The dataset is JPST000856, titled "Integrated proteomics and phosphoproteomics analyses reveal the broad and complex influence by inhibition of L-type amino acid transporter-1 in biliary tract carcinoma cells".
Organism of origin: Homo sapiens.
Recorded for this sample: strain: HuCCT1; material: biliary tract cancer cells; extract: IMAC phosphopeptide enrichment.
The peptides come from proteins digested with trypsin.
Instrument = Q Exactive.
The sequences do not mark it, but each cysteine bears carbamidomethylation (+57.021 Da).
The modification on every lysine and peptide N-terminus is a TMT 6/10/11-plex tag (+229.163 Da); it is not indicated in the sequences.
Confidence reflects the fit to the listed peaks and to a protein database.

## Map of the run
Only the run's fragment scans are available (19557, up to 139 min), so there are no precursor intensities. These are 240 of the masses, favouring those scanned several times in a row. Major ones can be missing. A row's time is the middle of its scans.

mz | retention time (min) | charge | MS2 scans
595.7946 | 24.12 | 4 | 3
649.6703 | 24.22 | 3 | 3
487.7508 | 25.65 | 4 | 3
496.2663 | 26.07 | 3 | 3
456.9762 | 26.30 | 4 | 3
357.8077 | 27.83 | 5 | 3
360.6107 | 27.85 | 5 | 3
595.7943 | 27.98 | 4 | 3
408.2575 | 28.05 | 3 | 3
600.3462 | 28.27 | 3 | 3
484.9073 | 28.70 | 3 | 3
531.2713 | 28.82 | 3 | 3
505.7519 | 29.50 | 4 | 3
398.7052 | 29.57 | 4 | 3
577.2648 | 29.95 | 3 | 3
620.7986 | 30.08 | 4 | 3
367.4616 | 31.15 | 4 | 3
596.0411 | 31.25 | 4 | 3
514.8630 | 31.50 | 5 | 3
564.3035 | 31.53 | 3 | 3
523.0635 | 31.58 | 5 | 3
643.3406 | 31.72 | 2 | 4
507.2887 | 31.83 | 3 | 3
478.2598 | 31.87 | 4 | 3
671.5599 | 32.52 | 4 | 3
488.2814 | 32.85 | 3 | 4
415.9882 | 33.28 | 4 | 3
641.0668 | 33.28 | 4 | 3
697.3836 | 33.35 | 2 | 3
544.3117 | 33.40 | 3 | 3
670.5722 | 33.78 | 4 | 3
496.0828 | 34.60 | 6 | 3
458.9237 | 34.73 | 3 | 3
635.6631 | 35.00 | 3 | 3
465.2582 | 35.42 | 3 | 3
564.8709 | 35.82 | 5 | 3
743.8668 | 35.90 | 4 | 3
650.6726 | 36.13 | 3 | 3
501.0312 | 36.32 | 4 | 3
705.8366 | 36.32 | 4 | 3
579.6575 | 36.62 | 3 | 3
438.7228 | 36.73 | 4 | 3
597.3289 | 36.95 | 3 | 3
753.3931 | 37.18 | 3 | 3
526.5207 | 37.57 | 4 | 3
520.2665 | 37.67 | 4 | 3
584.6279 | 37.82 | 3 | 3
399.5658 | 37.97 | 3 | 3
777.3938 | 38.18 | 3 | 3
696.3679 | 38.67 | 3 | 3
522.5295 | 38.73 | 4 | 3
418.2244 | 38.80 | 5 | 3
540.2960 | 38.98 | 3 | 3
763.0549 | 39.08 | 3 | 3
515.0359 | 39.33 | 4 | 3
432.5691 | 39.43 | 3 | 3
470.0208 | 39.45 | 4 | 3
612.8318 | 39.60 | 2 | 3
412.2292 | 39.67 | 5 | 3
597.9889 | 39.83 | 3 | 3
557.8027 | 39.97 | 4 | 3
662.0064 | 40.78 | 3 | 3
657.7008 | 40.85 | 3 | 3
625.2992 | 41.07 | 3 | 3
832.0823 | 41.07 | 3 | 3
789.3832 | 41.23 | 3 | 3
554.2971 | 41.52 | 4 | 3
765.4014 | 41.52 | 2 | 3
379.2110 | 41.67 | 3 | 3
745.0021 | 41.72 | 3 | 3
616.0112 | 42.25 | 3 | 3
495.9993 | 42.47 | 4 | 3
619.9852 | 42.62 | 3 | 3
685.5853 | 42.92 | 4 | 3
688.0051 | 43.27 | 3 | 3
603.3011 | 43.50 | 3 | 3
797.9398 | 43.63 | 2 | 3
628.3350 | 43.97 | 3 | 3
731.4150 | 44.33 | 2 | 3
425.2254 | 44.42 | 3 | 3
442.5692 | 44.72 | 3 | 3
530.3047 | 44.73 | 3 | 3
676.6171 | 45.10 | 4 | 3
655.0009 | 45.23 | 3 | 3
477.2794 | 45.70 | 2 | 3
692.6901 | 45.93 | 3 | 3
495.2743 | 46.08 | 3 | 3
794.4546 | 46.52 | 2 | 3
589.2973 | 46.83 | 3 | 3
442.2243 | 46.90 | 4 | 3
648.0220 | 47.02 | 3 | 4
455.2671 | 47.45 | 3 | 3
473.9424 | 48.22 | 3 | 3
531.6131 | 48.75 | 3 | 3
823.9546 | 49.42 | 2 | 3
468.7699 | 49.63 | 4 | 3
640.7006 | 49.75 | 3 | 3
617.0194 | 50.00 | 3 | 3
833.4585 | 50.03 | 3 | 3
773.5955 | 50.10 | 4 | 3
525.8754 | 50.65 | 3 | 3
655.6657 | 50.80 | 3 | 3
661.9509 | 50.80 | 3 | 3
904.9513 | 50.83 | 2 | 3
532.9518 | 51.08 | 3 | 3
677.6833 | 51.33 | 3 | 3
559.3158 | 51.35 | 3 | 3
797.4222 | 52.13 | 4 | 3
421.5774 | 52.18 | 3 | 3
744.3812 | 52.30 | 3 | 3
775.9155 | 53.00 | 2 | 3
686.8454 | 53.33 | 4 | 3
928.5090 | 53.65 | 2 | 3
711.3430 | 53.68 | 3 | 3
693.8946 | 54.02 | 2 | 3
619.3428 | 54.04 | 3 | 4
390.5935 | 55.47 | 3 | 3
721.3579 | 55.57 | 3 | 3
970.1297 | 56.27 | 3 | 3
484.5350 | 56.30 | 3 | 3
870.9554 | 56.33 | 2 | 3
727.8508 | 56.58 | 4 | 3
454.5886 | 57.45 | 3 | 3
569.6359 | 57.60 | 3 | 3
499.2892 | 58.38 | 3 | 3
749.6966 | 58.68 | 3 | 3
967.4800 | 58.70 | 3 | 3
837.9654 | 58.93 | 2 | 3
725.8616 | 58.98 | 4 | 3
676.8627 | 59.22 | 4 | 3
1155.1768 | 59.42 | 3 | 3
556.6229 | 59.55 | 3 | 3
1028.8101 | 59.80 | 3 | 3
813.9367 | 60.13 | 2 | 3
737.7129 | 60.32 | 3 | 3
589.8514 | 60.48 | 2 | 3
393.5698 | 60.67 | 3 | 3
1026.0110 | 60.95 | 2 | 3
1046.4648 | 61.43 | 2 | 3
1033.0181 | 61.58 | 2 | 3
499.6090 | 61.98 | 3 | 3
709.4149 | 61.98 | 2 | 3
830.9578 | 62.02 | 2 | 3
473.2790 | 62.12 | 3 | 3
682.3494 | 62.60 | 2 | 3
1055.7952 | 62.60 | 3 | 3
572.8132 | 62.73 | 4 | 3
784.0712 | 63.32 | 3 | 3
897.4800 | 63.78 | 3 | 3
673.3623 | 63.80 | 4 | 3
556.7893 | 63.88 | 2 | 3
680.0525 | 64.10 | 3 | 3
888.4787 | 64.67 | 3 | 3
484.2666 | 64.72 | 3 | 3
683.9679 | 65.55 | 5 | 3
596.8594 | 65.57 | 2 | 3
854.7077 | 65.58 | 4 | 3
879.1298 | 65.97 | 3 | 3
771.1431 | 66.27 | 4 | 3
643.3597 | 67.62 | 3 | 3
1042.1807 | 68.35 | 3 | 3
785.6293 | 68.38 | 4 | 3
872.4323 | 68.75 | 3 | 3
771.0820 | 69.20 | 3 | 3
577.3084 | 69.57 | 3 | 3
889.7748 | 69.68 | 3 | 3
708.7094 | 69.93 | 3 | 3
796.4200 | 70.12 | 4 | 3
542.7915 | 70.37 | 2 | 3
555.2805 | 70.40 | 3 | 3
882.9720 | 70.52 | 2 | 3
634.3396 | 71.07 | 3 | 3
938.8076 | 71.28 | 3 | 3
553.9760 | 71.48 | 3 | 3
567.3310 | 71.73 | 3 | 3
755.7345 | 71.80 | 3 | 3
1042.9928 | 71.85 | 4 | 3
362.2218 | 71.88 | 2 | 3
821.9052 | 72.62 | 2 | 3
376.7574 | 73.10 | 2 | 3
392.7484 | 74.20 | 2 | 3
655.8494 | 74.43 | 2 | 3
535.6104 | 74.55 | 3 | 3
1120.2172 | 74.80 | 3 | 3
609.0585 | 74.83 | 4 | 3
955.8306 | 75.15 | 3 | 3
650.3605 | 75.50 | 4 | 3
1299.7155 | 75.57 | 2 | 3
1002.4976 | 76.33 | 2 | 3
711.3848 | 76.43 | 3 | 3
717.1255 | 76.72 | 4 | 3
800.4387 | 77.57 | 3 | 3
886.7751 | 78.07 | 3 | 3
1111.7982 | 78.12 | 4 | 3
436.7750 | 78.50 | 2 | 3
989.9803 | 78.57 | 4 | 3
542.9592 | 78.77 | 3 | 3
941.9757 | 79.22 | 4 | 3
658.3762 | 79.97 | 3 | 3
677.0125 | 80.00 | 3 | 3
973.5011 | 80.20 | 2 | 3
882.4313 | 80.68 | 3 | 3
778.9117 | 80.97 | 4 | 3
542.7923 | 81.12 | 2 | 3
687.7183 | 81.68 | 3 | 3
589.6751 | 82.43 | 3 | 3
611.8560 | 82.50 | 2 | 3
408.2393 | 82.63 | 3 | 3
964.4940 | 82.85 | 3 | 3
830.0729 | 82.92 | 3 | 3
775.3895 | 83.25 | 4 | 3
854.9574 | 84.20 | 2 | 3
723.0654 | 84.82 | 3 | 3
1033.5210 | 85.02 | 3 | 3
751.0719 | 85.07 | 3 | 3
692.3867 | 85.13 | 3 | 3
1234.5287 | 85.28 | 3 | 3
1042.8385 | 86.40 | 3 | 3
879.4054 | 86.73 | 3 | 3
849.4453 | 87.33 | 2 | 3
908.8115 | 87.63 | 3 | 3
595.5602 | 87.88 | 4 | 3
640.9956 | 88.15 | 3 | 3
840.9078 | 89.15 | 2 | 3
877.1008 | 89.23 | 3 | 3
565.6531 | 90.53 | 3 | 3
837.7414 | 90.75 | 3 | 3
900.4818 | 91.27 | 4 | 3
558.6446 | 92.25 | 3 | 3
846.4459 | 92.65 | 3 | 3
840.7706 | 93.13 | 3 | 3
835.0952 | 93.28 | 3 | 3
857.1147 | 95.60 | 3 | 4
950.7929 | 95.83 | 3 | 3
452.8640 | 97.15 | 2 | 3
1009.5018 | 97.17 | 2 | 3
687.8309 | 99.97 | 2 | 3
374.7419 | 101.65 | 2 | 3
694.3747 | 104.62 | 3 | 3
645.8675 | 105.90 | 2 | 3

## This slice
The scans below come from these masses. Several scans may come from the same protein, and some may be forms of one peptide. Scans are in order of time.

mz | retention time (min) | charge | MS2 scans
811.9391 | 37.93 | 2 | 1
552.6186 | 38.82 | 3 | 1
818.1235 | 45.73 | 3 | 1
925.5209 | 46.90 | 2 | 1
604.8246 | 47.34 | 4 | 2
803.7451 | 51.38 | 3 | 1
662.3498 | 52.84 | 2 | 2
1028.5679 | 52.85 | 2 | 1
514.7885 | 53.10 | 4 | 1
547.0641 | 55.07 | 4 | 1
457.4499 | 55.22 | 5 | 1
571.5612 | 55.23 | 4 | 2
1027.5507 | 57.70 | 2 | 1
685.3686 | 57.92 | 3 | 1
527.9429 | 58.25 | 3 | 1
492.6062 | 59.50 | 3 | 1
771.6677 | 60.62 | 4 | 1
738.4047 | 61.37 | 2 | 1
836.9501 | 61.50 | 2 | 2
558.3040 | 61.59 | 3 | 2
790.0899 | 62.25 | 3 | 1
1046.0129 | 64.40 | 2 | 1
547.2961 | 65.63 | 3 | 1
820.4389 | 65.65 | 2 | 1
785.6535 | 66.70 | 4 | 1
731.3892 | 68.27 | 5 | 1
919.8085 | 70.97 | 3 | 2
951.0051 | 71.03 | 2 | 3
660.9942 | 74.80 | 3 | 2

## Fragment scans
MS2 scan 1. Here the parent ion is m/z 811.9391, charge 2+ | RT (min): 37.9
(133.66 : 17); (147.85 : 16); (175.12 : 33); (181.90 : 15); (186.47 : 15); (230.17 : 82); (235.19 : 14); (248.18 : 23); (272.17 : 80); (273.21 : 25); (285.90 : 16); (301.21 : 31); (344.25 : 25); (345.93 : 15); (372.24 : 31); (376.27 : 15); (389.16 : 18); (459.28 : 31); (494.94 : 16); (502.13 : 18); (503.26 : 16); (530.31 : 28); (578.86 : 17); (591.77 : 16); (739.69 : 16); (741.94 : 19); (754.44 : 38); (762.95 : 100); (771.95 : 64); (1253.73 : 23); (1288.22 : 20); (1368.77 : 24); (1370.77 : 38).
Peptide matches:
* AASAPAKES[Phospho]PR, probability 0.99
From: Treacle protein (TCOF1, Q13428)
Peaks accounted for: 762.95 precursor-H3PO4++; 230.17 cleaved tag; 272.17 y(2); 175.12 y(1); 459.28 b(3); 301.21 b(1); 372.24 b(2); 530.31 b(4); 273.21 a(1); 344.25 a(2); 1253.73 b(9)-H3PO4

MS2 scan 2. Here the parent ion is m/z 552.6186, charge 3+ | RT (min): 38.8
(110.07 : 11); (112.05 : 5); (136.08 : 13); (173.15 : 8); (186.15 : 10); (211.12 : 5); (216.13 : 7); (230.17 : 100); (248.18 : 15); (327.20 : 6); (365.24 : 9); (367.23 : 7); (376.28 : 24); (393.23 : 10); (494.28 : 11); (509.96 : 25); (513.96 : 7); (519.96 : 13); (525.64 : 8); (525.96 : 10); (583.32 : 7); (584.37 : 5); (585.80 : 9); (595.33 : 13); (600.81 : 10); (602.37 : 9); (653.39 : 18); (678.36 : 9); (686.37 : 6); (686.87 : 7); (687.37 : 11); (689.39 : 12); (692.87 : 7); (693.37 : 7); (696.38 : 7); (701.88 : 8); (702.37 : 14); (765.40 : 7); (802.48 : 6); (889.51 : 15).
Peptide matches:
* YTTTS[Phospho]SSSRK, probability 0.30
* YTTTSSS[Phospho]SRK, probability 0.25
* YTTTSSSS[Phospho]RK, probability 0.20
* YTTTSS[Phospho]SSRK, probability 0.20
From: Keratin, type II cytoskeletal 6A (KRT6A, P02538) (or a close relative), a common contaminant
Peaks accounted for, taking the likeliest candidate: 230.17 cleaved tag; 376.28 y(1); 136.08 imm. Y; 519.96 precursor-H3PO4+++; 595.33 b(3); 494.28 b(2); 393.23 b(1); 678.36 b(4)-H2O; 365.24 a(1); 583.32 y(9)-H3PO4++; 696.38 b(4); 765.40 b(5)-H3PO4

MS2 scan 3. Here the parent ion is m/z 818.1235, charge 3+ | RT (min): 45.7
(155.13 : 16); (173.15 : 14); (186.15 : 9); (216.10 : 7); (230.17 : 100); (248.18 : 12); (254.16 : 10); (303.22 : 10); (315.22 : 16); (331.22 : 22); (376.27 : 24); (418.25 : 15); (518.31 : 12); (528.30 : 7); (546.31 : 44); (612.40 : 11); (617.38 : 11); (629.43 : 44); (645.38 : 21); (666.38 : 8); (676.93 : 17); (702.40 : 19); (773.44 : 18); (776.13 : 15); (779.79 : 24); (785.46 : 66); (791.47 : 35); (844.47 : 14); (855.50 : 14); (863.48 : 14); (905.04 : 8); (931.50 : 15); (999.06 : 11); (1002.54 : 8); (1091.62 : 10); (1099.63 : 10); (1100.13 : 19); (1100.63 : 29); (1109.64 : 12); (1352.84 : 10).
Peptide matches:
* TSQVGAASAPAKES[Phospho]PRK, probability 0.99
From: Treacle protein (TCOF1, Q13428)
Peaks accounted for: 230.17 cleaved tag; 785.46 precursor-H3PO4+++; 629.43 y(3); 546.31 b(3); 791.47 y(11)-H3PO4++; 376.27 y(1); 331.22 b(1); 645.38 b(4); 702.40 b(5); 773.44 b(6); 676.93 y(8)-H3PO4++; 315.22 y(3)++; 931.50 b(8); 418.25 b(2); 863.48 b(14)-H3PO4++; 855.50 y(13)-H3PO4++; 844.47 b(7); 518.31 a(3); 612.40 y(3)-NH3; 617.38 a(4); 303.22 a(1); 1352.84 y(8)-H3PO4; 254.16 int(PR); 1002.54 b(9); 905.04 y(14)-H3PO4++; 216.10 int(SQ); 528.30 b(3)-H2O

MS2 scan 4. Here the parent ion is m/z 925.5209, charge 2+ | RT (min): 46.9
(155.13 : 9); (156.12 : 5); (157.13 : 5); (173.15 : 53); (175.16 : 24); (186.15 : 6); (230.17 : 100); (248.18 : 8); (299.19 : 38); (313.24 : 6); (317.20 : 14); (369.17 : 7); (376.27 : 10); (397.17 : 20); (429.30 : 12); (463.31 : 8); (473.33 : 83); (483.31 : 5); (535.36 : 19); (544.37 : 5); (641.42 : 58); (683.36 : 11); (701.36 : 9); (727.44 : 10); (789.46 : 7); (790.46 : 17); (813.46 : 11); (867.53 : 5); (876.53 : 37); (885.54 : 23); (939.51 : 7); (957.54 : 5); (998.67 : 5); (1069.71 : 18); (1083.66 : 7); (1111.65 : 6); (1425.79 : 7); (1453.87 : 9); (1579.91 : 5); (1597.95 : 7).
Peptide matches:
* S[Phospho]PTADAKPAPK, probability 0.99
From: Ladinin-1 (LAD1, O00515)
Peaks accounted for: 230.17 cleaved tag; 473.33 y(2); 641.42 y(4); 876.53 precursor-H3PO4++; 397.17 b(1); 535.36 y(6)++; 1069.71 y(6); 429.30 int(AK); 683.36 b(5)-H3PO4; 813.46 int(PTADAK); 376.27 y(1); 727.44 y(10)++; 1453.87 y(10); 369.17 a(1); 1111.65 b(7)-H3PO4; 998.67 y(5); 544.37 y(3)

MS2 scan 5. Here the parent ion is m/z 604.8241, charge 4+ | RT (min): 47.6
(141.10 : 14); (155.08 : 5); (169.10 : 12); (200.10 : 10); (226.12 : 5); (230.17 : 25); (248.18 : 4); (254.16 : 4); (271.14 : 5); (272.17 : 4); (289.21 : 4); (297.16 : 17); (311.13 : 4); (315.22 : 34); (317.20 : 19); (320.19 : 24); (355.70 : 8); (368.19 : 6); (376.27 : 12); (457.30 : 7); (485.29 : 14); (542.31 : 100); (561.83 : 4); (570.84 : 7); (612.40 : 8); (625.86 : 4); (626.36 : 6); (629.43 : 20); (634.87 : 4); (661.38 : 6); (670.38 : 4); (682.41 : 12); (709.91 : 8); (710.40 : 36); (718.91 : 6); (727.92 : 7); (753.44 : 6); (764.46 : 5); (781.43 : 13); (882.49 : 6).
Peptide matches:
* SPAGPAATPAQAQAAST[Phospho]PRK, probability 0.80
* SPAGPAATPAQAQAAS[Phospho]TPRK, probability 0.15
From: Treacle protein (TCOF1, Q13428)
Peaks accounted for, taking the likeliest candidate: 542.31 b(4); 710.40 b(6); 315.22 y(3)++; 230.17 cleaved tag; 629.43 y(3); 317.20 b(1); 297.16 int(PAQ); 485.29 b(3); 141.10 int(PA-CO); 781.43 b(7); 376.27 y(1); 682.41 a(6); 169.10 int(PA); 200.10 int(AQ); 612.40 y(3)-NH3; 570.84 y(9)-H3PO4++; 457.30 a(3); 718.91 y(12)-H3PO4++; 753.44 a(7); 368.19 int(PAQA); 882.49 b(8); 155.08 int(GP); 271.14 int(AQA); 226.12 int(PAG); 670.38 y(11)-H3PO4++; 634.87 y(10)-H3PO4++; 254.16 int(PR); 289.21 a(1)

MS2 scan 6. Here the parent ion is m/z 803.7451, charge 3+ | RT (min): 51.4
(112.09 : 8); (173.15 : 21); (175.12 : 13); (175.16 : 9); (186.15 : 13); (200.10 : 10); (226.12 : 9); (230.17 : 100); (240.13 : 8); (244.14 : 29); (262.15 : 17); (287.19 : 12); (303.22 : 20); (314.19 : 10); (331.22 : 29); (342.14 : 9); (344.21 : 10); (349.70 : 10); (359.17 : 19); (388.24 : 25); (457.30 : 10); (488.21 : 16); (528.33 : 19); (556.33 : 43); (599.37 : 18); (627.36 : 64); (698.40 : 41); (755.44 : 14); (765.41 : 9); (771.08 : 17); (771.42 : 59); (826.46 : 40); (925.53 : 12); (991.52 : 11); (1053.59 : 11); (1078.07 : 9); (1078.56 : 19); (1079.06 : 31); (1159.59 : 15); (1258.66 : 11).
Peptide matches:
* TGPAAAQVQVGKQEEDS[Phospho]R, probability 0.99
From: Treacle protein (TCOF1, Q13428)
Peaks accounted for: 230.17 cleaved tag; 627.36 b(5); 556.33 b(4); 698.40 b(6); 826.46 b(7); 331.22 b(1); 244.14 y(2)-H3PO4; 388.24 b(2); 303.22 a(1); 359.17 y(3)-H3PO4; 528.33 a(4); 599.37 a(5); 771.08 precursor-H3PO4+++; 488.21 y(4)-H3PO4; 1159.59 y(8)-H3PO4; 175.12 y(1); 925.53 b(8); 1053.59 b(9); 1258.66 y(9)-H3PO4; 200.10 int(AQ); 457.30 a(3); 226.12 int(GPA); 112.09 imm. R-NH3; 240.13 int(PAA)

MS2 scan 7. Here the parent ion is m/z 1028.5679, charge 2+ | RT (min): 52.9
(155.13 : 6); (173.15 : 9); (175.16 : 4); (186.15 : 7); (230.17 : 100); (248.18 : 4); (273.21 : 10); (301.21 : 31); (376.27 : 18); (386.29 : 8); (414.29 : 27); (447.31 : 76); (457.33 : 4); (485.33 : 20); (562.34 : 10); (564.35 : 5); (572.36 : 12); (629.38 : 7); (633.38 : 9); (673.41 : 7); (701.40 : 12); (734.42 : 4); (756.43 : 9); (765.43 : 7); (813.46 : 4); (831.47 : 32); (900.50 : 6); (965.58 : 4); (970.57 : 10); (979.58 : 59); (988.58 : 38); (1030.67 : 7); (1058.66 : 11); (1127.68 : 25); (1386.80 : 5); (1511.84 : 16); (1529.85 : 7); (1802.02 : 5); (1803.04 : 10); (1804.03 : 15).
Peptide matches:
* ALASEKS[Phospho]PTADAK, probability 0.99
From: Ladinin-1 (LAD1, O00515)
Peaks accounted for: 230.17 cleaved tag; 447.31 y(2); 979.58 precursor-H3PO4++; 831.47 y(6); 301.21 b(1); 414.29 b(2); 1127.68 b(7)-H3PO4; 485.33 b(3); 376.27 y(1); 1511.84 b(11)-H3PO4; 701.40 b(5); 572.36 b(4); 1058.66 b(6); 273.21 a(1); 562.34 y(3); 756.43 b(11)-H3PO4++; 633.38 y(4); 386.29 a(2); 1030.67 a(6); 629.38 y(8)-H3PO4++; 673.41 a(5); 900.50 y(7)-H3PO4; 1386.80 y(9)-H3PO4; 564.35 b(7)-H3PO4++; 813.46 y(6)-H2O; 457.33 a(3); 734.42 y(5)

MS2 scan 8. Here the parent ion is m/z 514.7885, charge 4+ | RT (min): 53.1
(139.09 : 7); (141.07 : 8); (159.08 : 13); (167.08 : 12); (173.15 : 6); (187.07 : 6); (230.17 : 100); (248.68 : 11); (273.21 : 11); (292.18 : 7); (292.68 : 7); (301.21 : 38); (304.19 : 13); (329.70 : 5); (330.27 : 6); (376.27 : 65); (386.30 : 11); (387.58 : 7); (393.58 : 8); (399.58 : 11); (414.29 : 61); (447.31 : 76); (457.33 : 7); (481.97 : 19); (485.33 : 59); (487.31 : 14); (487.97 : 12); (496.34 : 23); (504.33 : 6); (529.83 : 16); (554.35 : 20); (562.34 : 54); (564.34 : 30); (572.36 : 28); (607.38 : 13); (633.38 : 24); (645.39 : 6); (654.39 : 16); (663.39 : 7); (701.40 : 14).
The same neutral mass as scan 7, in a different charge state and at about the same time. Recurring here: scan 7's b(2), b(3), b(4), b(5), y(1), y(2), y(3) and y(4).
Peptide matches:
* ALASEKS[Phospho]PTADAK, probability 0.98
From: Ladinin-1 (LAD1, O00515)
Peaks accounted for: 230.17 cleaved tag; 447.31 y(2); 376.27 y(1); 414.29 b(2); 485.33 b(3); 562.34 y(3); 301.21 b(1); 564.34 b(7)-H3PO4++; 572.36 b(4); 633.38 y(4); 554.35 b(4)-H2O; 529.83 b(6)++; 487.31 int(EK); 701.40 b(5); 159.08 int(AS); 273.21 a(1); 386.30 a(2); 141.07 int(AS-H2O); 457.33 a(3); 663.39 b(9)-H3PO4++; 187.07 int(AD)

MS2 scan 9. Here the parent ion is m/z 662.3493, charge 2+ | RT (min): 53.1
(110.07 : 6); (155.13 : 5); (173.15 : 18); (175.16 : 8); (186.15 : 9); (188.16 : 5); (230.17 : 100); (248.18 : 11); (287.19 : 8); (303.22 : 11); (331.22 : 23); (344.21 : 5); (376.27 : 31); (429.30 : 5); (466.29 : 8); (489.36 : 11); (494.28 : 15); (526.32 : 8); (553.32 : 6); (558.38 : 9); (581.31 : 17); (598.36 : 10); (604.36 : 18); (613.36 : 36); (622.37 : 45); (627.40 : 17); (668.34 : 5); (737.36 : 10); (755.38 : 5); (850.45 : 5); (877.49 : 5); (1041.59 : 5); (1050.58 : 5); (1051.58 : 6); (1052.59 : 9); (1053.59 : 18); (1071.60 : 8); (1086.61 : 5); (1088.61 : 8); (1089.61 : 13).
Peptide matches:
* TYSSS[Phospho]LK, probability 0.98
From: Ladinin-1 (LAD1, O00515)
Peaks accounted for: 230.17 cleaved tag; 613.36 precursor-H3PO4++; 376.27 y(1); 331.22 b(1); 581.31 b(3); 494.28 b(2); 303.22 a(1); 489.36 y(2); 737.36 b(5)-H3PO4; 558.38 y(3)-H3PO4; 466.29 a(2); 553.32 a(3); 850.45 b(6)-H3PO4; 668.34 b(4)

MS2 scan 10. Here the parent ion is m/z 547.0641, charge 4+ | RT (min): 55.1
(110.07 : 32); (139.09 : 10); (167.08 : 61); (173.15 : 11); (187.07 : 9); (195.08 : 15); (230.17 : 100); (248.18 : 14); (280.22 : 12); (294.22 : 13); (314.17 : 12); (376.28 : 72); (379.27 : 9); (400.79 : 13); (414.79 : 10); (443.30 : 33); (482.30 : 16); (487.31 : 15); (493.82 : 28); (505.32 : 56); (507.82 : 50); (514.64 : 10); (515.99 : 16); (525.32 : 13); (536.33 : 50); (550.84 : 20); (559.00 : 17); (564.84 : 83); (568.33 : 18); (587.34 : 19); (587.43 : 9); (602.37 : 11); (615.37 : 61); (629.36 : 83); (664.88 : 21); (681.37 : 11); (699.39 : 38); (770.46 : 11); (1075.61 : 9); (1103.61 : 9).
Peptide matches:
* KLGAGEGGEAS[Dehydrated]VSPEK, probability 0.50
* KLGAGEGGEASVS[Dehydrated]PEK, probability 0.40
From: Treacle protein (TCOF1, Q13428)
Peaks accounted for, taking the likeliest candidate: 230.17 cleaved tag; 629.36 b(9)++; 564.84 b(8)++; 376.28 y(1); 505.32 y(2); 507.82 b(6)++; 536.33 b(7)++; 699.39 b(11)++; 443.30 b(5)++; 664.88 b(10)++; 487.31 y(2)-H2O; 294.22 b(1)++; 770.46 y(5)-H2O; 602.37 y(3); 414.79 b(4)++; 187.07 int(GE); 587.43 b(1); 379.27 b(3)++

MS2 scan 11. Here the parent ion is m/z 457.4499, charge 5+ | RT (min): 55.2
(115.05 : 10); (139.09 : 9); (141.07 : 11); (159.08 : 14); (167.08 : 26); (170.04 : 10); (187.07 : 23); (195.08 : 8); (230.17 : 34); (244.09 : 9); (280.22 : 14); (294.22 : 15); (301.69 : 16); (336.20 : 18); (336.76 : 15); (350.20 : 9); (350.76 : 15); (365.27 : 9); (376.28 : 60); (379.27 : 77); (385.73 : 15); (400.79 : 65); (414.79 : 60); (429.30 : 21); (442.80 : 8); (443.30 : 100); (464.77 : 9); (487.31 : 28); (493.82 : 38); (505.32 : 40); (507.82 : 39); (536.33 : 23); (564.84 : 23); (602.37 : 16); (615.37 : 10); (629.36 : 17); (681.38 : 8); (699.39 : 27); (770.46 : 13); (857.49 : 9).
Peptide matches:
* KLGAGEGGEASVS[Phospho]PEK, probability 0.99
From: Treacle protein (TCOF1, Q13428)
Peaks accounted for: 443.30 b(5)++; 379.27 b(3)++; 376.28 y(1); 414.79 b(4)++; 505.32 y(2); 507.82 b(6)++; 230.17 cleaved tag; 487.31 y(2)-H2O; 699.39 b(11)-H2O++; 536.33 b(7)++; 187.07 int(GE); 564.84 b(8)++; 336.20 y(4)-H3PO4++; 629.36 b(9)++; 301.69 y(3)++; 602.37 y(3); 350.76 b(2)++; 294.22 b(1)++; 385.73 y(5)-H3PO4++; 159.08 int(AS); 770.46 y(5)-H3PO4; 141.07 int(AS-H2O); 115.05 int(GG); 464.77 y(7)-H3PO4++; 244.09 int(GEG); 857.49 y(6)-H3PO4

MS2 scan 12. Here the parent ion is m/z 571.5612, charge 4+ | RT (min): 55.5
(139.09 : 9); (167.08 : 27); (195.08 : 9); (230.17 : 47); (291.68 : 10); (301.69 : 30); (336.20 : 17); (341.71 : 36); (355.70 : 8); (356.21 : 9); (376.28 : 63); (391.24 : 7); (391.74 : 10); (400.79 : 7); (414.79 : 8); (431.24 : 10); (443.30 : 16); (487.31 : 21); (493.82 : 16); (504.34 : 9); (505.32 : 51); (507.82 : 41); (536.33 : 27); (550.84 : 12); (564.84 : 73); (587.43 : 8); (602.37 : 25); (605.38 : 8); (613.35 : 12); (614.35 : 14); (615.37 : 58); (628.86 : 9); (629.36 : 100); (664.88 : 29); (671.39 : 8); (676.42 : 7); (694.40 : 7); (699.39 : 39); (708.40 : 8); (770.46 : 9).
The same neutral mass as scan 11, at another charge and at about the same time. Shared peaks include that scan's b(6)++, b(7)++, b(8)++, b(9)++, y(1), y(2), y(3) and y(3)++.
Peptide matches:
* KLGAGEGGEASVS[Phospho]PEK, probability 0.99
From: Treacle protein (TCOF1, Q13428)
Peaks accounted for: 629.36 b(9)++; 564.84 b(8)++; 376.28 y(1); 505.32 y(2); 230.17 cleaved tag; 507.82 b(6)++; 699.39 b(11)-H2O++; 301.69 y(3)++; 664.88 b(10)++; 536.33 b(7)++; 602.37 y(3); 487.31 y(2)-H2O; 336.20 y(4)-H3PO4++; 443.30 b(5)++; 770.46 y(5)-H3PO4; 671.39 y(4)-H3PO4; 708.40 b(11)++; 414.79 b(4)++; 587.43 b(1)

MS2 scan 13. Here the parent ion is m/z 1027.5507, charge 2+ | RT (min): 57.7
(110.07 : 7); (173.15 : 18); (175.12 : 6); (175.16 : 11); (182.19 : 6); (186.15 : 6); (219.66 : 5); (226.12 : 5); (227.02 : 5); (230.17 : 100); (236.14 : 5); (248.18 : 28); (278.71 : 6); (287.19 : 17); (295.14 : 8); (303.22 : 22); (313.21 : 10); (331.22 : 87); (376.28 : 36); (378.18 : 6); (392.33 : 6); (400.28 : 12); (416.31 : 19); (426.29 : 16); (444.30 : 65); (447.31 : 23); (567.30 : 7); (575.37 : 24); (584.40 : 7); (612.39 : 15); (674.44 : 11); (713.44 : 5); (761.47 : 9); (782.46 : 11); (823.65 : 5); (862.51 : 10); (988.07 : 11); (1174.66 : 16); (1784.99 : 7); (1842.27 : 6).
Peptide matches:
* TLPATS[Phospho]PQSTSVQAK, probability 0.98
From: Treacle protein (TCOF1, Q13428)
Peaks accounted for: 230.17 cleaved tag; 331.22 b(1); 444.30 b(2); 376.28 y(1); 575.37 y(3); 447.31 y(2); 303.22 a(1); 416.31 a(2); 1174.66 y(9); 426.29 b(2)-H2O; 612.39 b(4); 674.44 y(4); 782.46 b(6)-H3PO4; 862.51 y(6); 761.47 y(5); 584.40 a(4); 713.44 b(5); 226.12 int(PQ)

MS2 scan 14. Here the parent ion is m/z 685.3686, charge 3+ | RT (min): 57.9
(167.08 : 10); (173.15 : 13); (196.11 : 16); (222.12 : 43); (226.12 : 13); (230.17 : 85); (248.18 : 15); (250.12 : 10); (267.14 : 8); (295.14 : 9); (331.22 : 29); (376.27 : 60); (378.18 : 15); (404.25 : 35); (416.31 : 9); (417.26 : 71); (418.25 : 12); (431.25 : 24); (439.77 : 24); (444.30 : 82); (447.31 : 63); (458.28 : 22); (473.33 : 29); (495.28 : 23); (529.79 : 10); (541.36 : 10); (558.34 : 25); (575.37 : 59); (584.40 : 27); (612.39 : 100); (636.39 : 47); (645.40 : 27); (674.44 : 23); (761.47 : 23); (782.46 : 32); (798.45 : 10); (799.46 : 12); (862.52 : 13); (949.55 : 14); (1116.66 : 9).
Same neutral mass as scan 13, at another charge and at about the same time. Recurring here: scan 13's b(2), b(4), y(1), y(2), y(3), y(4), y(5) and y(6).
Peptide matches:
* TLPATS[Phospho]PQSTSVQAK, probability 0.85
* TLPAT[Phospho]SPQSTSVQAK, probability 0.15
From: Treacle protein (TCOF1, Q13428)
Peaks accounted for, taking the likeliest candidate: 612.39 b(4); 230.17 cleaved tag; 444.30 b(2); 447.31 y(2); 376.27 y(1); 575.37 y(3); 782.46 b(6)-H3PO4; 331.22 b(1); 584.40 a(4); 558.34 y(3)-NH3; 761.47 y(5); 674.44 y(4); 949.55 y(7); 226.12 int(PQ); 862.52 y(6); 541.36 b(3); 416.31 a(2)

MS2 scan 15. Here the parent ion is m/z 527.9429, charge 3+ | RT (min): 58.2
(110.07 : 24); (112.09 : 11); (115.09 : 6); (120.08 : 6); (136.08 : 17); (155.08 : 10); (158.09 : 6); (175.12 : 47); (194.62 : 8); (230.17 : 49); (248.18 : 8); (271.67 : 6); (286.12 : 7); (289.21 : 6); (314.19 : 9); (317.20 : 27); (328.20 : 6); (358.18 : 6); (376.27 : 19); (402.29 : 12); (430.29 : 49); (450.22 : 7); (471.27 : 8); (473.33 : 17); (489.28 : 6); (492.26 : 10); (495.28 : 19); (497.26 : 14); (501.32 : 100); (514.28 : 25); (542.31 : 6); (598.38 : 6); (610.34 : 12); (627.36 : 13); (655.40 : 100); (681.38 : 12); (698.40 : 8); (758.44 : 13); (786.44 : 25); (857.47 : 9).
Peptide matches:
* SLAPGMALGS[Phospho]GRR, probability 0.99
From: Ladinin-1 (LAD1, O00515)
Peaks accounted for: 655.40 b(5); 501.32 b(3); 230.17 cleaved tag; 430.29 b(2); 175.12 y(1); 317.20 b(1); 514.28 y(5)-H3PO4; 786.44 b(6); 495.28 precursor-H3PO4+++; 473.33 a(3); 627.36 y(6)-H3PO4; 758.44 a(6); 402.29 a(2); 112.09 imm. R-NH3; 155.08 int(PG); 492.26 y(10)-H3PO4++; 857.47 b(7); 698.40 y(7)-H3PO4; 194.62 y(3)++; 286.12 int(PGM); 598.38 b(4); 289.21 a(1); 158.09 y(1)-NH3

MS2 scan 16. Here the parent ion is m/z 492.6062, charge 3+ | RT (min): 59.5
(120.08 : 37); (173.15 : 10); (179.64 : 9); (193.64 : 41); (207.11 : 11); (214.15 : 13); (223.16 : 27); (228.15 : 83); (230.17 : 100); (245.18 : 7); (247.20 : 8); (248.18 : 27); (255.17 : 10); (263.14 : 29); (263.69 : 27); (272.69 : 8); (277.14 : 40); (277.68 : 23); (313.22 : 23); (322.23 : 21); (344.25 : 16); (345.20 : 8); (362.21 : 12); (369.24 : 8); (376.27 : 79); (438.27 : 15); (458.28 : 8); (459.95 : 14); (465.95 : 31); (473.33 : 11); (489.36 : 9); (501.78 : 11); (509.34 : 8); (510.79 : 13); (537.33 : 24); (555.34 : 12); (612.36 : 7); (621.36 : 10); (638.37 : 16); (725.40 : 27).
Peptide matches:
* RS[Phospho]VVSFDK, probability 0.99
From: Scaffold attachment factor B1 (SAFB, Q15424)
Peaks accounted for: 230.17 cleaved tag; 228.15 b(2)-H3PO4++; 376.27 y(1); 193.64 b(1)++; 277.14 b(2)++; 120.08 imm. F; 725.40 y(4); 277.68 b(3)-H3PO4++; 638.37 y(3); 459.95 precursor-H3PO4+++; 501.78 b(7)-H3PO4++

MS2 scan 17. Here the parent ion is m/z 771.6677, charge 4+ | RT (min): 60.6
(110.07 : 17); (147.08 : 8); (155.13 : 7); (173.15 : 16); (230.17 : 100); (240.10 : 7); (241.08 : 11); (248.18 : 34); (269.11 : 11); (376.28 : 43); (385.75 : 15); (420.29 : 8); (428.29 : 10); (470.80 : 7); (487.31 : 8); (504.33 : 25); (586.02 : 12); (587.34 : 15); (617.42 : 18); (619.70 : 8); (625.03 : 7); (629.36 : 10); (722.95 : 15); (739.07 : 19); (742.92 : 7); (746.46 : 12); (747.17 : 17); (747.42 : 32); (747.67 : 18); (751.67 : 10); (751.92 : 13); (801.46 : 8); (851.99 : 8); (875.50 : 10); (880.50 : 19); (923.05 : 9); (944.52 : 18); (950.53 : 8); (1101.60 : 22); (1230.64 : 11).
Peptide matches:
* GKGS[Phospho]LGSQGAKDEPEEELQK, probability 0.90
From: Treacle protein (TCOF1, Q13428)
Peaks accounted for: 230.17 cleaved tag; 376.28 y(1); 747.42 precursor-H3PO4++++ isotope; 504.33 y(2); 1101.60 y(7); 617.42 y(3); 747.67 precursor-H3PO4++++ 2nd isotope; 747.17 precursor-H3PO4++++; 385.75 b(4)-H3PO4++; 746.46 y(4); 1230.64 y(8); 875.50 y(5); 487.31 y(2)-NH3; 470.80 b(6)-H3PO4++

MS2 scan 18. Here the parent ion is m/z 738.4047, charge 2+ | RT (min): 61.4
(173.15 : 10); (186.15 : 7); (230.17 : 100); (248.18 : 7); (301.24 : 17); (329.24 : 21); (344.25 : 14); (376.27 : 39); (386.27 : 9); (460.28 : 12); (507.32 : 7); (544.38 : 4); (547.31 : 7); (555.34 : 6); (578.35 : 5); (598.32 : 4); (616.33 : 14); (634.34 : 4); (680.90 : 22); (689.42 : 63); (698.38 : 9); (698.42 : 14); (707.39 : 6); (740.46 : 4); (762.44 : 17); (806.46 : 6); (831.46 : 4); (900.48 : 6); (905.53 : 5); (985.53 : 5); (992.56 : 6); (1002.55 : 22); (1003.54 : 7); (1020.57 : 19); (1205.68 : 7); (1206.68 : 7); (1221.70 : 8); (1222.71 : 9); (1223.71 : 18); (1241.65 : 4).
Peptide matches:
* RSVVS[Phospho]FDK, probability 0.99
From: Scaffold attachment factor B1 (SAFB, Q15424)
Peaks accounted for: 230.17 cleaved tag; 689.42 precursor-H3PO4++; 376.27 y(1); 1002.55 b(7)-H3PO4; 386.27 b(1); 992.56 y(7)-H3PO4; 707.39 y(4)-H3PO4; 555.34 b(3)-NH3; 806.46 y(5)-H3PO4; 905.53 y(6)-H3PO4; 544.38 a(3); 740.46 b(5)-H3PO4

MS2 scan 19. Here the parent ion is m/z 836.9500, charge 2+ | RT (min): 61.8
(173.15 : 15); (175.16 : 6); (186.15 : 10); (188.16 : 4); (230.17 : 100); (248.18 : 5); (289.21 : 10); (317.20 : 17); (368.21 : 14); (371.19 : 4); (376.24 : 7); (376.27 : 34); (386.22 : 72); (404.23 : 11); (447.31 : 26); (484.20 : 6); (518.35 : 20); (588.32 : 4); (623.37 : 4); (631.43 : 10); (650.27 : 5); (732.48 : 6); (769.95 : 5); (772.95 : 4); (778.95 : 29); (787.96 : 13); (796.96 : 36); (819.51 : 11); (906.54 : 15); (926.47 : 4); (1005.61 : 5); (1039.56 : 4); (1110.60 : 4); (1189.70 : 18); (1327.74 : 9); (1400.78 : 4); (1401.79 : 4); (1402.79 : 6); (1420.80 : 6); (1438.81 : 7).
Peptide matches:
* SS[Phospho]PSVSSTLAAK, probability 0.99
From: Treacle protein (TCOF1, Q13428)
Peaks accounted for: 230.17 cleaved tag; 386.22 b(2)-H3PO4; 376.27 y(1); 447.31 y(2); 518.35 y(3); 1189.70 y(10); 317.20 b(1); 906.54 y(7); 787.96 precursor-H3PO4++; 819.51 y(6); 631.43 y(4); 289.21 a(1); 484.20 b(2); 732.48 y(5); 650.27 b(4)-H2O; 1005.61 y(8); 371.19 int(PSVS)

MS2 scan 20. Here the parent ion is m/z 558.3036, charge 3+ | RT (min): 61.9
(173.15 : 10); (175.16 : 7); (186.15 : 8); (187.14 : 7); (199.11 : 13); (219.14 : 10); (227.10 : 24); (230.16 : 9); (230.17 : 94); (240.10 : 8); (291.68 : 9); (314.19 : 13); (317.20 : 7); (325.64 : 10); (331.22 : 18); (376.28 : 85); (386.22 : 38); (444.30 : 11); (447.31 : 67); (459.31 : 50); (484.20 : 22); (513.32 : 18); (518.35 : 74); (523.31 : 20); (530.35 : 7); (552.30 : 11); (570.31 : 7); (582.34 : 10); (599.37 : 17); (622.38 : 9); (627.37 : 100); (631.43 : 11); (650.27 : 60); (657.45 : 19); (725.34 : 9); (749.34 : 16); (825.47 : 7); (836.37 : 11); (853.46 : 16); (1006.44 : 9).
The same neutral mass as scan 19, at another charge and at about the same time. The peaks in common include that scan's b(1), b(2), y(1), y(2), y(3) and y(4).
Peptide matches:
* SS[Phospho]PSVSSTLAAK, probability 0.98
From: Treacle protein (TCOF1, Q13428)
Peaks accounted for: 230.17 cleaved tag; 376.28 y(1); 518.35 y(3); 447.31 y(2); 650.27 b(4)-H2O; 386.22 b(2)-H3PO4; 484.20 b(2); 749.34 b(5)-H2O; 631.43 y(4); 552.30 precursor-H2O+++; 836.37 b(6)-H2O; 570.31 b(4)-H3PO4; 317.20 b(1)

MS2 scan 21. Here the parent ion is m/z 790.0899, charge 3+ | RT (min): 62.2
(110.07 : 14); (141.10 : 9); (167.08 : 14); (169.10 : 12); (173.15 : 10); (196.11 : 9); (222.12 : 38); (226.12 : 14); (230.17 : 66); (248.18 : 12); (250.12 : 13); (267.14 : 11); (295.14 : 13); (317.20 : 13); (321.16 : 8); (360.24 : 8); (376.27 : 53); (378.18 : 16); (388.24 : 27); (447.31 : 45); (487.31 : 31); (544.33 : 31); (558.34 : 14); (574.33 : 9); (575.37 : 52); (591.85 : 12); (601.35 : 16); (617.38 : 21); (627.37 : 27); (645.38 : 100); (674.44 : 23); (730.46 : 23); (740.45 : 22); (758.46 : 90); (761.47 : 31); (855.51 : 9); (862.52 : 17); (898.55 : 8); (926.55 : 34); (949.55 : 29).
Against scan 13, this peptide measures about 314.16 Da heavier. Recurring here: that scan's y(1), y(2), y(3), y(4), y(5) and y(6). Moved by the same mass: scan 13's b(1) to 645.38 (b(5) here), b(2) to 758.46 (b(6) here), b(4) to 926.55 (b(8) here).
Peptide matches:
* SAVGTLPATS[Phospho]PQSTSVQAK, probability 0.90
* SAVGTLPAT[Phospho]SPQSTSVQAK, probability 0.10
From: Treacle protein (TCOF1, Q13428)
Peaks accounted for, taking the likeliest candidate: 645.38 b(5); 758.46 b(6); 230.17 cleaved tag; 376.27 y(1); 575.37 y(3); 447.31 y(2); 926.55 b(8); 761.47 y(5); 544.33 b(4); 487.31 b(3); 949.55 y(7); 388.24 b(2); 627.37 b(5)-H2O; 674.44 y(4); 730.46 a(6); 740.45 b(6)-H2O; 617.38 a(5); 862.52 y(6); 558.34 y(3)-NH3; 226.12 int(PQ); 317.20 b(1); 169.10 int(PA); 141.10 int(PA-CO); 855.51 b(7); 898.55 a(8); 360.24 a(2)

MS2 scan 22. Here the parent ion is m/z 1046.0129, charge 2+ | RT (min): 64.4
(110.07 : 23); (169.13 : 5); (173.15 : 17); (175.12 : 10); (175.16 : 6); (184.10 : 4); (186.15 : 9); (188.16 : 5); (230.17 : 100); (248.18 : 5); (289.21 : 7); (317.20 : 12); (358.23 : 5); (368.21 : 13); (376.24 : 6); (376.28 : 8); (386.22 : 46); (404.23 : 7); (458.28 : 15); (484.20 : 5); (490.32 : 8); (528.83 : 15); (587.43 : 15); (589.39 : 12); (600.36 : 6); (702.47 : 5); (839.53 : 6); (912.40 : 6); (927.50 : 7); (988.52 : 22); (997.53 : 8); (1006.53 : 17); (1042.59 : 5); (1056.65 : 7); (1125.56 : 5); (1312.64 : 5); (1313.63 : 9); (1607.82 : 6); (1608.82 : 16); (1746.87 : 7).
Peptide matches:
* SS[Phospho]PVVSTVLSGSSGSSSTR, probability 0.75
* SSPVVS[Phospho]TVLSGSSGSSSTR, probability 0.10
From: Protein transport protein Sec24B (SEC24B, O95487)
Peaks accounted for, taking the likeliest candidate: 230.17 cleaved tag; 386.22 b(2)-H3PO4; 317.20 b(1); 175.12 y(1); 289.21 a(1); 912.40 y(10); 1607.82 y(17); 1312.64 y(14); 484.20 b(2)

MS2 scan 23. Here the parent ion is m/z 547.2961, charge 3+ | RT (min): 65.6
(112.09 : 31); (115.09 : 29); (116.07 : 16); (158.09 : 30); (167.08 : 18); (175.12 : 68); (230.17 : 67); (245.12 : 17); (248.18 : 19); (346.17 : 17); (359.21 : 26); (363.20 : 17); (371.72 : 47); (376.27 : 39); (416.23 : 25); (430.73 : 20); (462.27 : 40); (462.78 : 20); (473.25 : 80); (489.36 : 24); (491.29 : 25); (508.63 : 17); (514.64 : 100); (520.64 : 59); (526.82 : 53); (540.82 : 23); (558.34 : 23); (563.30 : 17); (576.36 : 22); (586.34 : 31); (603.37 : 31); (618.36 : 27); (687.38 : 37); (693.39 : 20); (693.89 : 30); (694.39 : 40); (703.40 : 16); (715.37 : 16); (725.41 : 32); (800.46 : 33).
Peptide matches:
* ENLRLS[Phospho]GVVTSR, probability 0.99
From: Ladinin-1 (LAD1, O00515)
Peaks accounted for: 514.64 precursor-H3PO4+++; 473.25 b(2); 175.12 y(1); 230.17 cleaved tag; 371.72 b(4)++; 462.27 y(4); 687.38 y(7)-H3PO4; 800.46 y(8)-H3PO4; 725.41 b(4)-NH3; 586.34 b(3); 112.09 imm. R-NH3; 158.09 y(1)-NH3; 618.36 y(6); 359.21 b(1); 491.29 b(7)-H3PO4++; 558.34 a(3); 540.82 b(8)-H3PO4++; 462.78 b(6)-H3PO4++; 363.20 y(3); 245.12 y(2)-NH3; 346.17 y(3)-NH3

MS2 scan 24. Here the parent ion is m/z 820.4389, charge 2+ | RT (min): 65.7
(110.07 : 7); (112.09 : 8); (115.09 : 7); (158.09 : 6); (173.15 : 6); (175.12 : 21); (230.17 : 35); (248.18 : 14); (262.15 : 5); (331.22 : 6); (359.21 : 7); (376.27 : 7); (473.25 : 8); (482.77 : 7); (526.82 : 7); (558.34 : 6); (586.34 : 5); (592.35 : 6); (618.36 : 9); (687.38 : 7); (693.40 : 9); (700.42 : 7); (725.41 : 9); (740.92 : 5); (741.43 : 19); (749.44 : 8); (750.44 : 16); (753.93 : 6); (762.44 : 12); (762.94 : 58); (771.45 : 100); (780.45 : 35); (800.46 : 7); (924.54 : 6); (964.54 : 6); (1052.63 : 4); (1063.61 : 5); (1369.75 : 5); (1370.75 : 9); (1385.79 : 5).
The same neutral mass as scan 23, in a different charge state and at about the same time. The peaks in common include scan 23's b(1), b(2), b(3), y(1) and y(6).
Peptide matches:
* ENLRLS[Phospho]GVVTSR, probability 0.90
* ENLRLSGVVT[Phospho]SR, probability 0.05
From: Ladinin-1 (LAD1, O00515)
Peaks accounted for, taking the likeliest candidate: 771.45 precursor-H3PO4++; 230.17 cleaved tag; 175.12 y(1); 725.41 b(4)-NH3; 618.36 y(6); 112.09 imm. R-NH3; 473.25 b(2); 359.21 b(1); 800.46 y(8)-H3PO4; 687.38 y(7)-H3PO4; 592.35 y(11)-H3PO4++; 158.09 y(1)-NH3; 558.34 a(3); 331.22 a(1); 924.54 b(6)-H3PO4; 586.34 b(3); 262.15 y(2)

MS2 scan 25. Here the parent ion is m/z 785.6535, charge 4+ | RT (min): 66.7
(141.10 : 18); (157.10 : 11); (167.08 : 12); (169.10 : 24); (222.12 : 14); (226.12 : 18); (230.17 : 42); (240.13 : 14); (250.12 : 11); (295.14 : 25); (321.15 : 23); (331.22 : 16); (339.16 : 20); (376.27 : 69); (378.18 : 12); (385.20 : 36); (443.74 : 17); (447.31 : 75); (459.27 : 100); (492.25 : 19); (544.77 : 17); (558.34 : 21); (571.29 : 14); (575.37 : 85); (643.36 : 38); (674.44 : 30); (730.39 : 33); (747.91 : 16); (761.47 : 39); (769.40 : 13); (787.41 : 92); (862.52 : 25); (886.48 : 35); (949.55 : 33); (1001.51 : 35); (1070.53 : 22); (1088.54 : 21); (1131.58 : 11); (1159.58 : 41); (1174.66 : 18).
Against scan 21, the neutral mass is about 771.34 Da heavier. Shared peaks include scan 21's y(1), y(2), y(3), y(4), y(5), y(6) and y(7). Moved by the same mass: scan 21's b(1) to 1088.54 (b(9) here), b(2) to 1159.58 (b(10) here).
Peptide matches:
* TQPSSGVDSAVGTLPATS[Phospho]PQSTSVQAK, probability 0.65
* TQPSSGVDSAVGT[Phospho]LPATSPQSTSVQAK, probability 0.20
* TQPSSGVDSAVGTLPAT[Phospho]SPQSTSVQAK, probability 0.10
From: Treacle protein (TCOF1, Q13428)
Peaks accounted for, taking the likeliest candidate: 459.27 b(2); 787.41 b(6); 575.37 y(3); 447.31 y(2); 376.27 y(1); 230.17 cleaved tag; 1159.58 b(10); 761.47 y(5); 643.36 b(4); 1001.51 b(8); 886.48 b(7); 949.55 y(7); 730.39 b(5); 674.44 y(4); 862.52 y(6); 169.10 int(PA); 1070.53 b(9)-H2O; 558.34 y(3)-NH3; 1088.54 b(9); 141.10 int(PA-CO); 226.12 int(QP); 1174.66 y(9); 331.22 b(1); 769.40 b(6)-H2O; 157.10 int(GV); 1131.58 a(10)

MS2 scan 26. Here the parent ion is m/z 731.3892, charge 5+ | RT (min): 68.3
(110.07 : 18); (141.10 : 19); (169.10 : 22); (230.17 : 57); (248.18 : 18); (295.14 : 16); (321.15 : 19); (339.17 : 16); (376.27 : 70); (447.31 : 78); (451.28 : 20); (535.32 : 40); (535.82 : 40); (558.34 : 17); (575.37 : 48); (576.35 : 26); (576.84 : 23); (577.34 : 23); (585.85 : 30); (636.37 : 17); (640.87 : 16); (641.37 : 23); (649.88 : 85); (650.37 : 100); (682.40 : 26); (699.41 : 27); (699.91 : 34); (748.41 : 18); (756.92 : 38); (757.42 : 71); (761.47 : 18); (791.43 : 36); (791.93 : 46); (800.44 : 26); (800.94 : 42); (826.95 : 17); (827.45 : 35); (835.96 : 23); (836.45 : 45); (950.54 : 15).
Peptide matches:
* KQEGPATQVDSAVGTLPATS[Phospho]PQSTSVQAK as its M+2 isotope, probability 0.35
* KQEGPATQVDSAVGTLPATSPQS[Phospho]TSVQAK as its M+2 isotope, probability 0.15
* KQEGPATQVDSAVGTLPATSPQST[Phospho]SVQAK as its M+2 isotope, probability 0.15
* KQEGPATQVDSAVGT[Phospho]LPATSPQSTSVQAK as its M+2 isotope, probability 0.10
From: a variant or close relative of Treacle protein (TCOF1, Q13428), if the peptide is right
Peaks accounted for, taking the likeliest candidate: 650.37 b(8)++ isotope; 649.88 b(8)++; 447.31 y(2); 757.42 b(10)++ isotope; 376.27 y(1); 230.17 cleaved tag; 575.37 y(3); 791.93 b(11)-NH3++; 836.45 b(12)++ isotope; 800.94 b(11)++ isotope; 535.32 b(6)++; 756.92 b(10)++; 791.43 b(11)-H2O++; 827.45 b(12)-NH3++; 699.91 b(9)++ isotope; 585.85 b(7)++; 699.41 b(9)++; 800.44 b(11)++; 641.37 b(8)-NH3++; 577.34 b(7)-NH3++; 835.96 b(12)++; 576.84 b(7)-H2O++; 169.10 int(PA); 451.28 b(4)++; 141.10 int(PA-CO); 761.47 y(5); 748.41 b(10)-NH3++; 558.34 y(3)-NH3; 826.95 b(12)-H2O++; 640.87 b(8)-H2O++

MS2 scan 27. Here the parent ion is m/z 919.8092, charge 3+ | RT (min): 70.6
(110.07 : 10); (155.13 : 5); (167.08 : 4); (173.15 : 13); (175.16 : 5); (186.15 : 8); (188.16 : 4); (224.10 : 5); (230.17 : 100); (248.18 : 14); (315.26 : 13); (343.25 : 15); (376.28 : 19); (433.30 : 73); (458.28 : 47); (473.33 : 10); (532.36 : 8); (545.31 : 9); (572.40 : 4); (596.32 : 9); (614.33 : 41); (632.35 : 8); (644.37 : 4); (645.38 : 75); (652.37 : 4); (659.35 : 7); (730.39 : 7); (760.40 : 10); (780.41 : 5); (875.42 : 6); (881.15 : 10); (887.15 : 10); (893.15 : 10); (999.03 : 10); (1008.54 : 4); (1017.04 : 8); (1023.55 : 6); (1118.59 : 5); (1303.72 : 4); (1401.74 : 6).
Peptide matches:
* LDSS[Phospho]PSVSSTLAAKDDPDGK, probability 0.55
* LDSSPS[Phospho]VSSTLAAKDDPDGK, probability 0.25
* LDSSPSVS[Phospho]STLAAKDDPDGK, probability 0.10
* LDSSPSVSS[Phospho]TLAAKDDPDGK, probability 0.05
From: Treacle protein (TCOF1, Q13428)
Peaks accounted for, taking the likeliest candidate: 230.17 cleaved tag; 645.38 y(4); 433.30 y(2); 458.28 b(2); 614.33 b(4)-H3PO4; 376.28 y(1); 343.25 b(1); 315.26 a(1); 887.15 precursor-H3PO4+++; 760.40 y(5); 545.31 b(3); 659.35 int(AKDD); 875.42 y(6); 1023.55 y(16)++; 652.37 y(8)++; 1303.72 y(8)

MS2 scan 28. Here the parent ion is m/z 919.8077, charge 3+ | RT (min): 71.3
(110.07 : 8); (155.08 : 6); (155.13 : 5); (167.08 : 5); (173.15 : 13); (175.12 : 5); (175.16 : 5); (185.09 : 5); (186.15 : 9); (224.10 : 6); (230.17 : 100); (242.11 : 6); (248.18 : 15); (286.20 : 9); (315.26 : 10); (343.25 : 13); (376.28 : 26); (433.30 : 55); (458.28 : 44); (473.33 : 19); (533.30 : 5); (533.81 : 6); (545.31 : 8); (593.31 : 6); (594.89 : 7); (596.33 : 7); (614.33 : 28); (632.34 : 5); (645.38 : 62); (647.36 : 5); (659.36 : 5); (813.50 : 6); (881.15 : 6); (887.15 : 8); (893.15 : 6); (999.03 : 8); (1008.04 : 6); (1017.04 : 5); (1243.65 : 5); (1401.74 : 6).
Peptide matches:
* LDSSPS[Phospho]VSSTLAAKDDPDGK, probability 0.40
* LDSS[Phospho]PSVSSTLAAKDDPDGK, probability 0.15
* LDSSPSVS[Phospho]STLAAKDDPDGK, probability 0.15
* LDSSPSVSS[Phospho]TLAAKDDPDGK, probability 0.10
From: Treacle protein (TCOF1, Q13428), if the peptide is right
Peaks accounted for, taking the likeliest candidate: 230.17 cleaved tag; 645.38 y(4); 433.30 y(2); 458.28 b(2); 614.33 b(4)-H2O; 376.28 y(1); 343.25 b(1); 315.26 a(1); 545.31 b(3); 887.15 precursor-H3PO4+++; 1008.04 b(16)-H3PO4++; 659.36 int(AKDD); 185.09 int(SP); 167.08 int(SP-H2O); 632.34 b(4)

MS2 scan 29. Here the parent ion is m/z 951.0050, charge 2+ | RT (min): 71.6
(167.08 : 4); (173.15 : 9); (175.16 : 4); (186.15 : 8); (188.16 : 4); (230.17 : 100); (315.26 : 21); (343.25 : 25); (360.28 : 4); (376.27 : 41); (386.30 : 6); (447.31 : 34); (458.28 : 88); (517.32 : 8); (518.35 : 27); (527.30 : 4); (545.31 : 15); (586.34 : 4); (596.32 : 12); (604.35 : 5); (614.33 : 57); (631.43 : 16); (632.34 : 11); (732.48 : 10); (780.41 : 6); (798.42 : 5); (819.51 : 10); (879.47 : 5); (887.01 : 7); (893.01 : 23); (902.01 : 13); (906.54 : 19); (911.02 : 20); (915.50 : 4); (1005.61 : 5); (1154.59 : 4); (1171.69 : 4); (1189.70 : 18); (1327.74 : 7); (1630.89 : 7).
Compared with scan 20, the neutral mass is about 228.11 Da heavier. The peaks in common include scan 20's y(1), y(2), y(3) and y(4). Moved by the same mass: that scan's b(1) to 545.31 (b(3) here).
Peptide matches:
* LDSS[Phospho]PSVSSTLAAK, probability 0.70
* LDSSPS[Phospho]VSSTLAAK, probability 0.30
From: Treacle protein (TCOF1, Q13428)
Peaks accounted for, taking the likeliest candidate: 230.17 cleaved tag; 458.28 b(2); 614.33 b(4)-H3PO4; 376.27 y(1); 447.31 y(2); 518.35 y(3); 343.25 b(1); 315.26 a(1); 906.54 y(7); 1189.70 y(10); 631.43 y(4); 545.31 b(3); 902.01 precursor-H3PO4++; 819.51 y(6); 732.48 y(5); 517.32 a(3); 798.42 b(6)-H3PO4; 1005.61 y(8); 527.30 b(3)-H2O; 1171.69 y(10)-H2O

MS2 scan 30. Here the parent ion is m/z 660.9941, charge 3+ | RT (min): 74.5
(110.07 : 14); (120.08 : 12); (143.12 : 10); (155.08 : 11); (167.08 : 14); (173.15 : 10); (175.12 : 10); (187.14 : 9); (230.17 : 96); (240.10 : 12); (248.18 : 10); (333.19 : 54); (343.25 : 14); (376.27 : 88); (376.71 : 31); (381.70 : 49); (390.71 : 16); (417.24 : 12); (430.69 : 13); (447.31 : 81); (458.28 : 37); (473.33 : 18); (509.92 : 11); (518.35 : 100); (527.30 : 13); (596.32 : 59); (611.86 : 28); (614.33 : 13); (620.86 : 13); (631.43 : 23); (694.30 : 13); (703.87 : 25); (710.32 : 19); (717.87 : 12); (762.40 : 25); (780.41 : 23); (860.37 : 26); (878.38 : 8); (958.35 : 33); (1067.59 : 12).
Peptide matches:
* LDS[Phospho]S[Phospho]PSVSSTLAAK, probability 0.30
* LDSS[Phospho]PS[Phospho]VSSTLAAK, probability 0.15
* LDSS[Phospho]PSVS[Phospho]STLAAK, probability 0.15
* LDS[Phospho]SPSVS[Phospho]STLAAK, probability 0.10
From: Treacle protein (TCOF1, Q13428), if the peptide is right
Peaks accounted for, taking the likeliest candidate: 518.35 y(3); 230.17 cleaved tag; 376.27 y(1); 447.31 y(2); 458.28 b(2); 958.35 b(6)-H2O; 631.43 y(4); 343.25 b(1); 694.30 b(4)-H3PO4; 527.30 b(3)-H3PO4; 878.38 b(6)-H3PO4

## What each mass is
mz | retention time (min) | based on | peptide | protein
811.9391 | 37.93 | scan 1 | AASAPAKES[Phospho]PR | TCOF1
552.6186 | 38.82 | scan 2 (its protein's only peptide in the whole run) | YTTTS[Phospho]SSSRK (site uncertain) | KRT6A (or a close relative), a contaminant (rests on one peptide)
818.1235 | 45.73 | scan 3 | TSQVGAASAPAKES[Phospho]PRK | TCOF1
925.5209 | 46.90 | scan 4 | S[Phospho]PTADAKPAPK | LAD1
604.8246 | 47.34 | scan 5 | SPAGPAATPAQAQAAST[Phospho]PRK (site uncertain) | TCOF1
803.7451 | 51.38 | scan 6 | TGPAAAQVQVGKQEEDS[Phospho]R | TCOF1
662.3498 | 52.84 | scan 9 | TYSSS[Phospho]LK | LAD1
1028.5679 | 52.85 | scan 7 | ALASEKS[Phospho]PTADAK | LAD1
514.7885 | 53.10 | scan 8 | ALASEKS[Phospho]PTADAK | LAD1
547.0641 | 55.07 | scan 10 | KLGAGEGGEAS[Dehydrated]VSPEK (site uncertain) | TCOF1
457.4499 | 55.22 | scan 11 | KLGAGEGGEASVS[Phospho]PEK | TCOF1
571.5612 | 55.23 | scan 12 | KLGAGEGGEASVS[Phospho]PEK | TCOF1
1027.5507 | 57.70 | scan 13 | TLPATS[Phospho]PQSTSVQAK | TCOF1
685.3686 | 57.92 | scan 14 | TLPATS[Phospho]PQSTSVQAK (site uncertain) | TCOF1
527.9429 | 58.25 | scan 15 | SLAPGMALGS[Phospho]GRR | LAD1
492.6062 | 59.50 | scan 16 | RS[Phospho]VVSFDK | SAFB
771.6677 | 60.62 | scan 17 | GKGS[Phospho]LGSQGAKDEPEEELQK | TCOF1
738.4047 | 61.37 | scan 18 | RSVVS[Phospho]FDK | SAFB
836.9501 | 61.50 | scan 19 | SS[Phospho]PSVSSTLAAK | TCOF1
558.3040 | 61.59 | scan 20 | SS[Phospho]PSVSSTLAAK | TCOF1
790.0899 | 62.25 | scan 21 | SAVGTLPATS[Phospho]PQSTSVQAK (site uncertain) | TCOF1
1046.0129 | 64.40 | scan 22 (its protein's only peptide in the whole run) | SS[Phospho]PVVSTVLSGSSGSSSTR (site uncertain) | SEC24B (rests on one peptide)
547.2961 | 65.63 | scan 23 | ENLRLS[Phospho]GVVTSR | LAD1
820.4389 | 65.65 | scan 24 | ENLRLS[Phospho]GVVTSR (site uncertain) | LAD1
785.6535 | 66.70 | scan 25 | TQPSSGVDSAVGTLPATS[Phospho]PQSTSVQAK (site uncertain) | TCOF1
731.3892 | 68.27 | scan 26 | KQEGPATQVDSAVGTLPATS[Phospho]PQSTSVQAK as its M+2 isotope (only a guess) | a variant or close relative of TCOF1, if the peptide is right
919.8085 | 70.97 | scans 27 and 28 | LDSS[Phospho]PSVSSTLAAKDDPDGK (site uncertain) | TCOF1
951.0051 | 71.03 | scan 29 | LDSS[Phospho]PSVSSTLAAK (site uncertain) | TCOF1
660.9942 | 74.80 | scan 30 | LDS[Phospho]S[Phospho]PSVSSTLAAK (only a guess) | TCOF1, if the peptide is right

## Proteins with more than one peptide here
- Scans 1, 3, 5, 6, 10, 11, 12, 13, 14, 17, 19, 20, 21, 25, 27 and 29: 12 peptides of Treacle protein (TCOF1, Q13428). These scans cover residues 368-384, 459-476, 967-986, 1094-1120, 1225-1244, 1366-1381 and 1404-1423 of its 1488 residues. Scans 26, 28 and 30 may belong here too.
- Scans 4, 7, 8, 9, 15, 23 and 24: 5 peptides of Ladinin-1 (LAD1, O00515). These scans cover residues 242-254, 266-282, 361-367 and 463-474 of its 517 residues.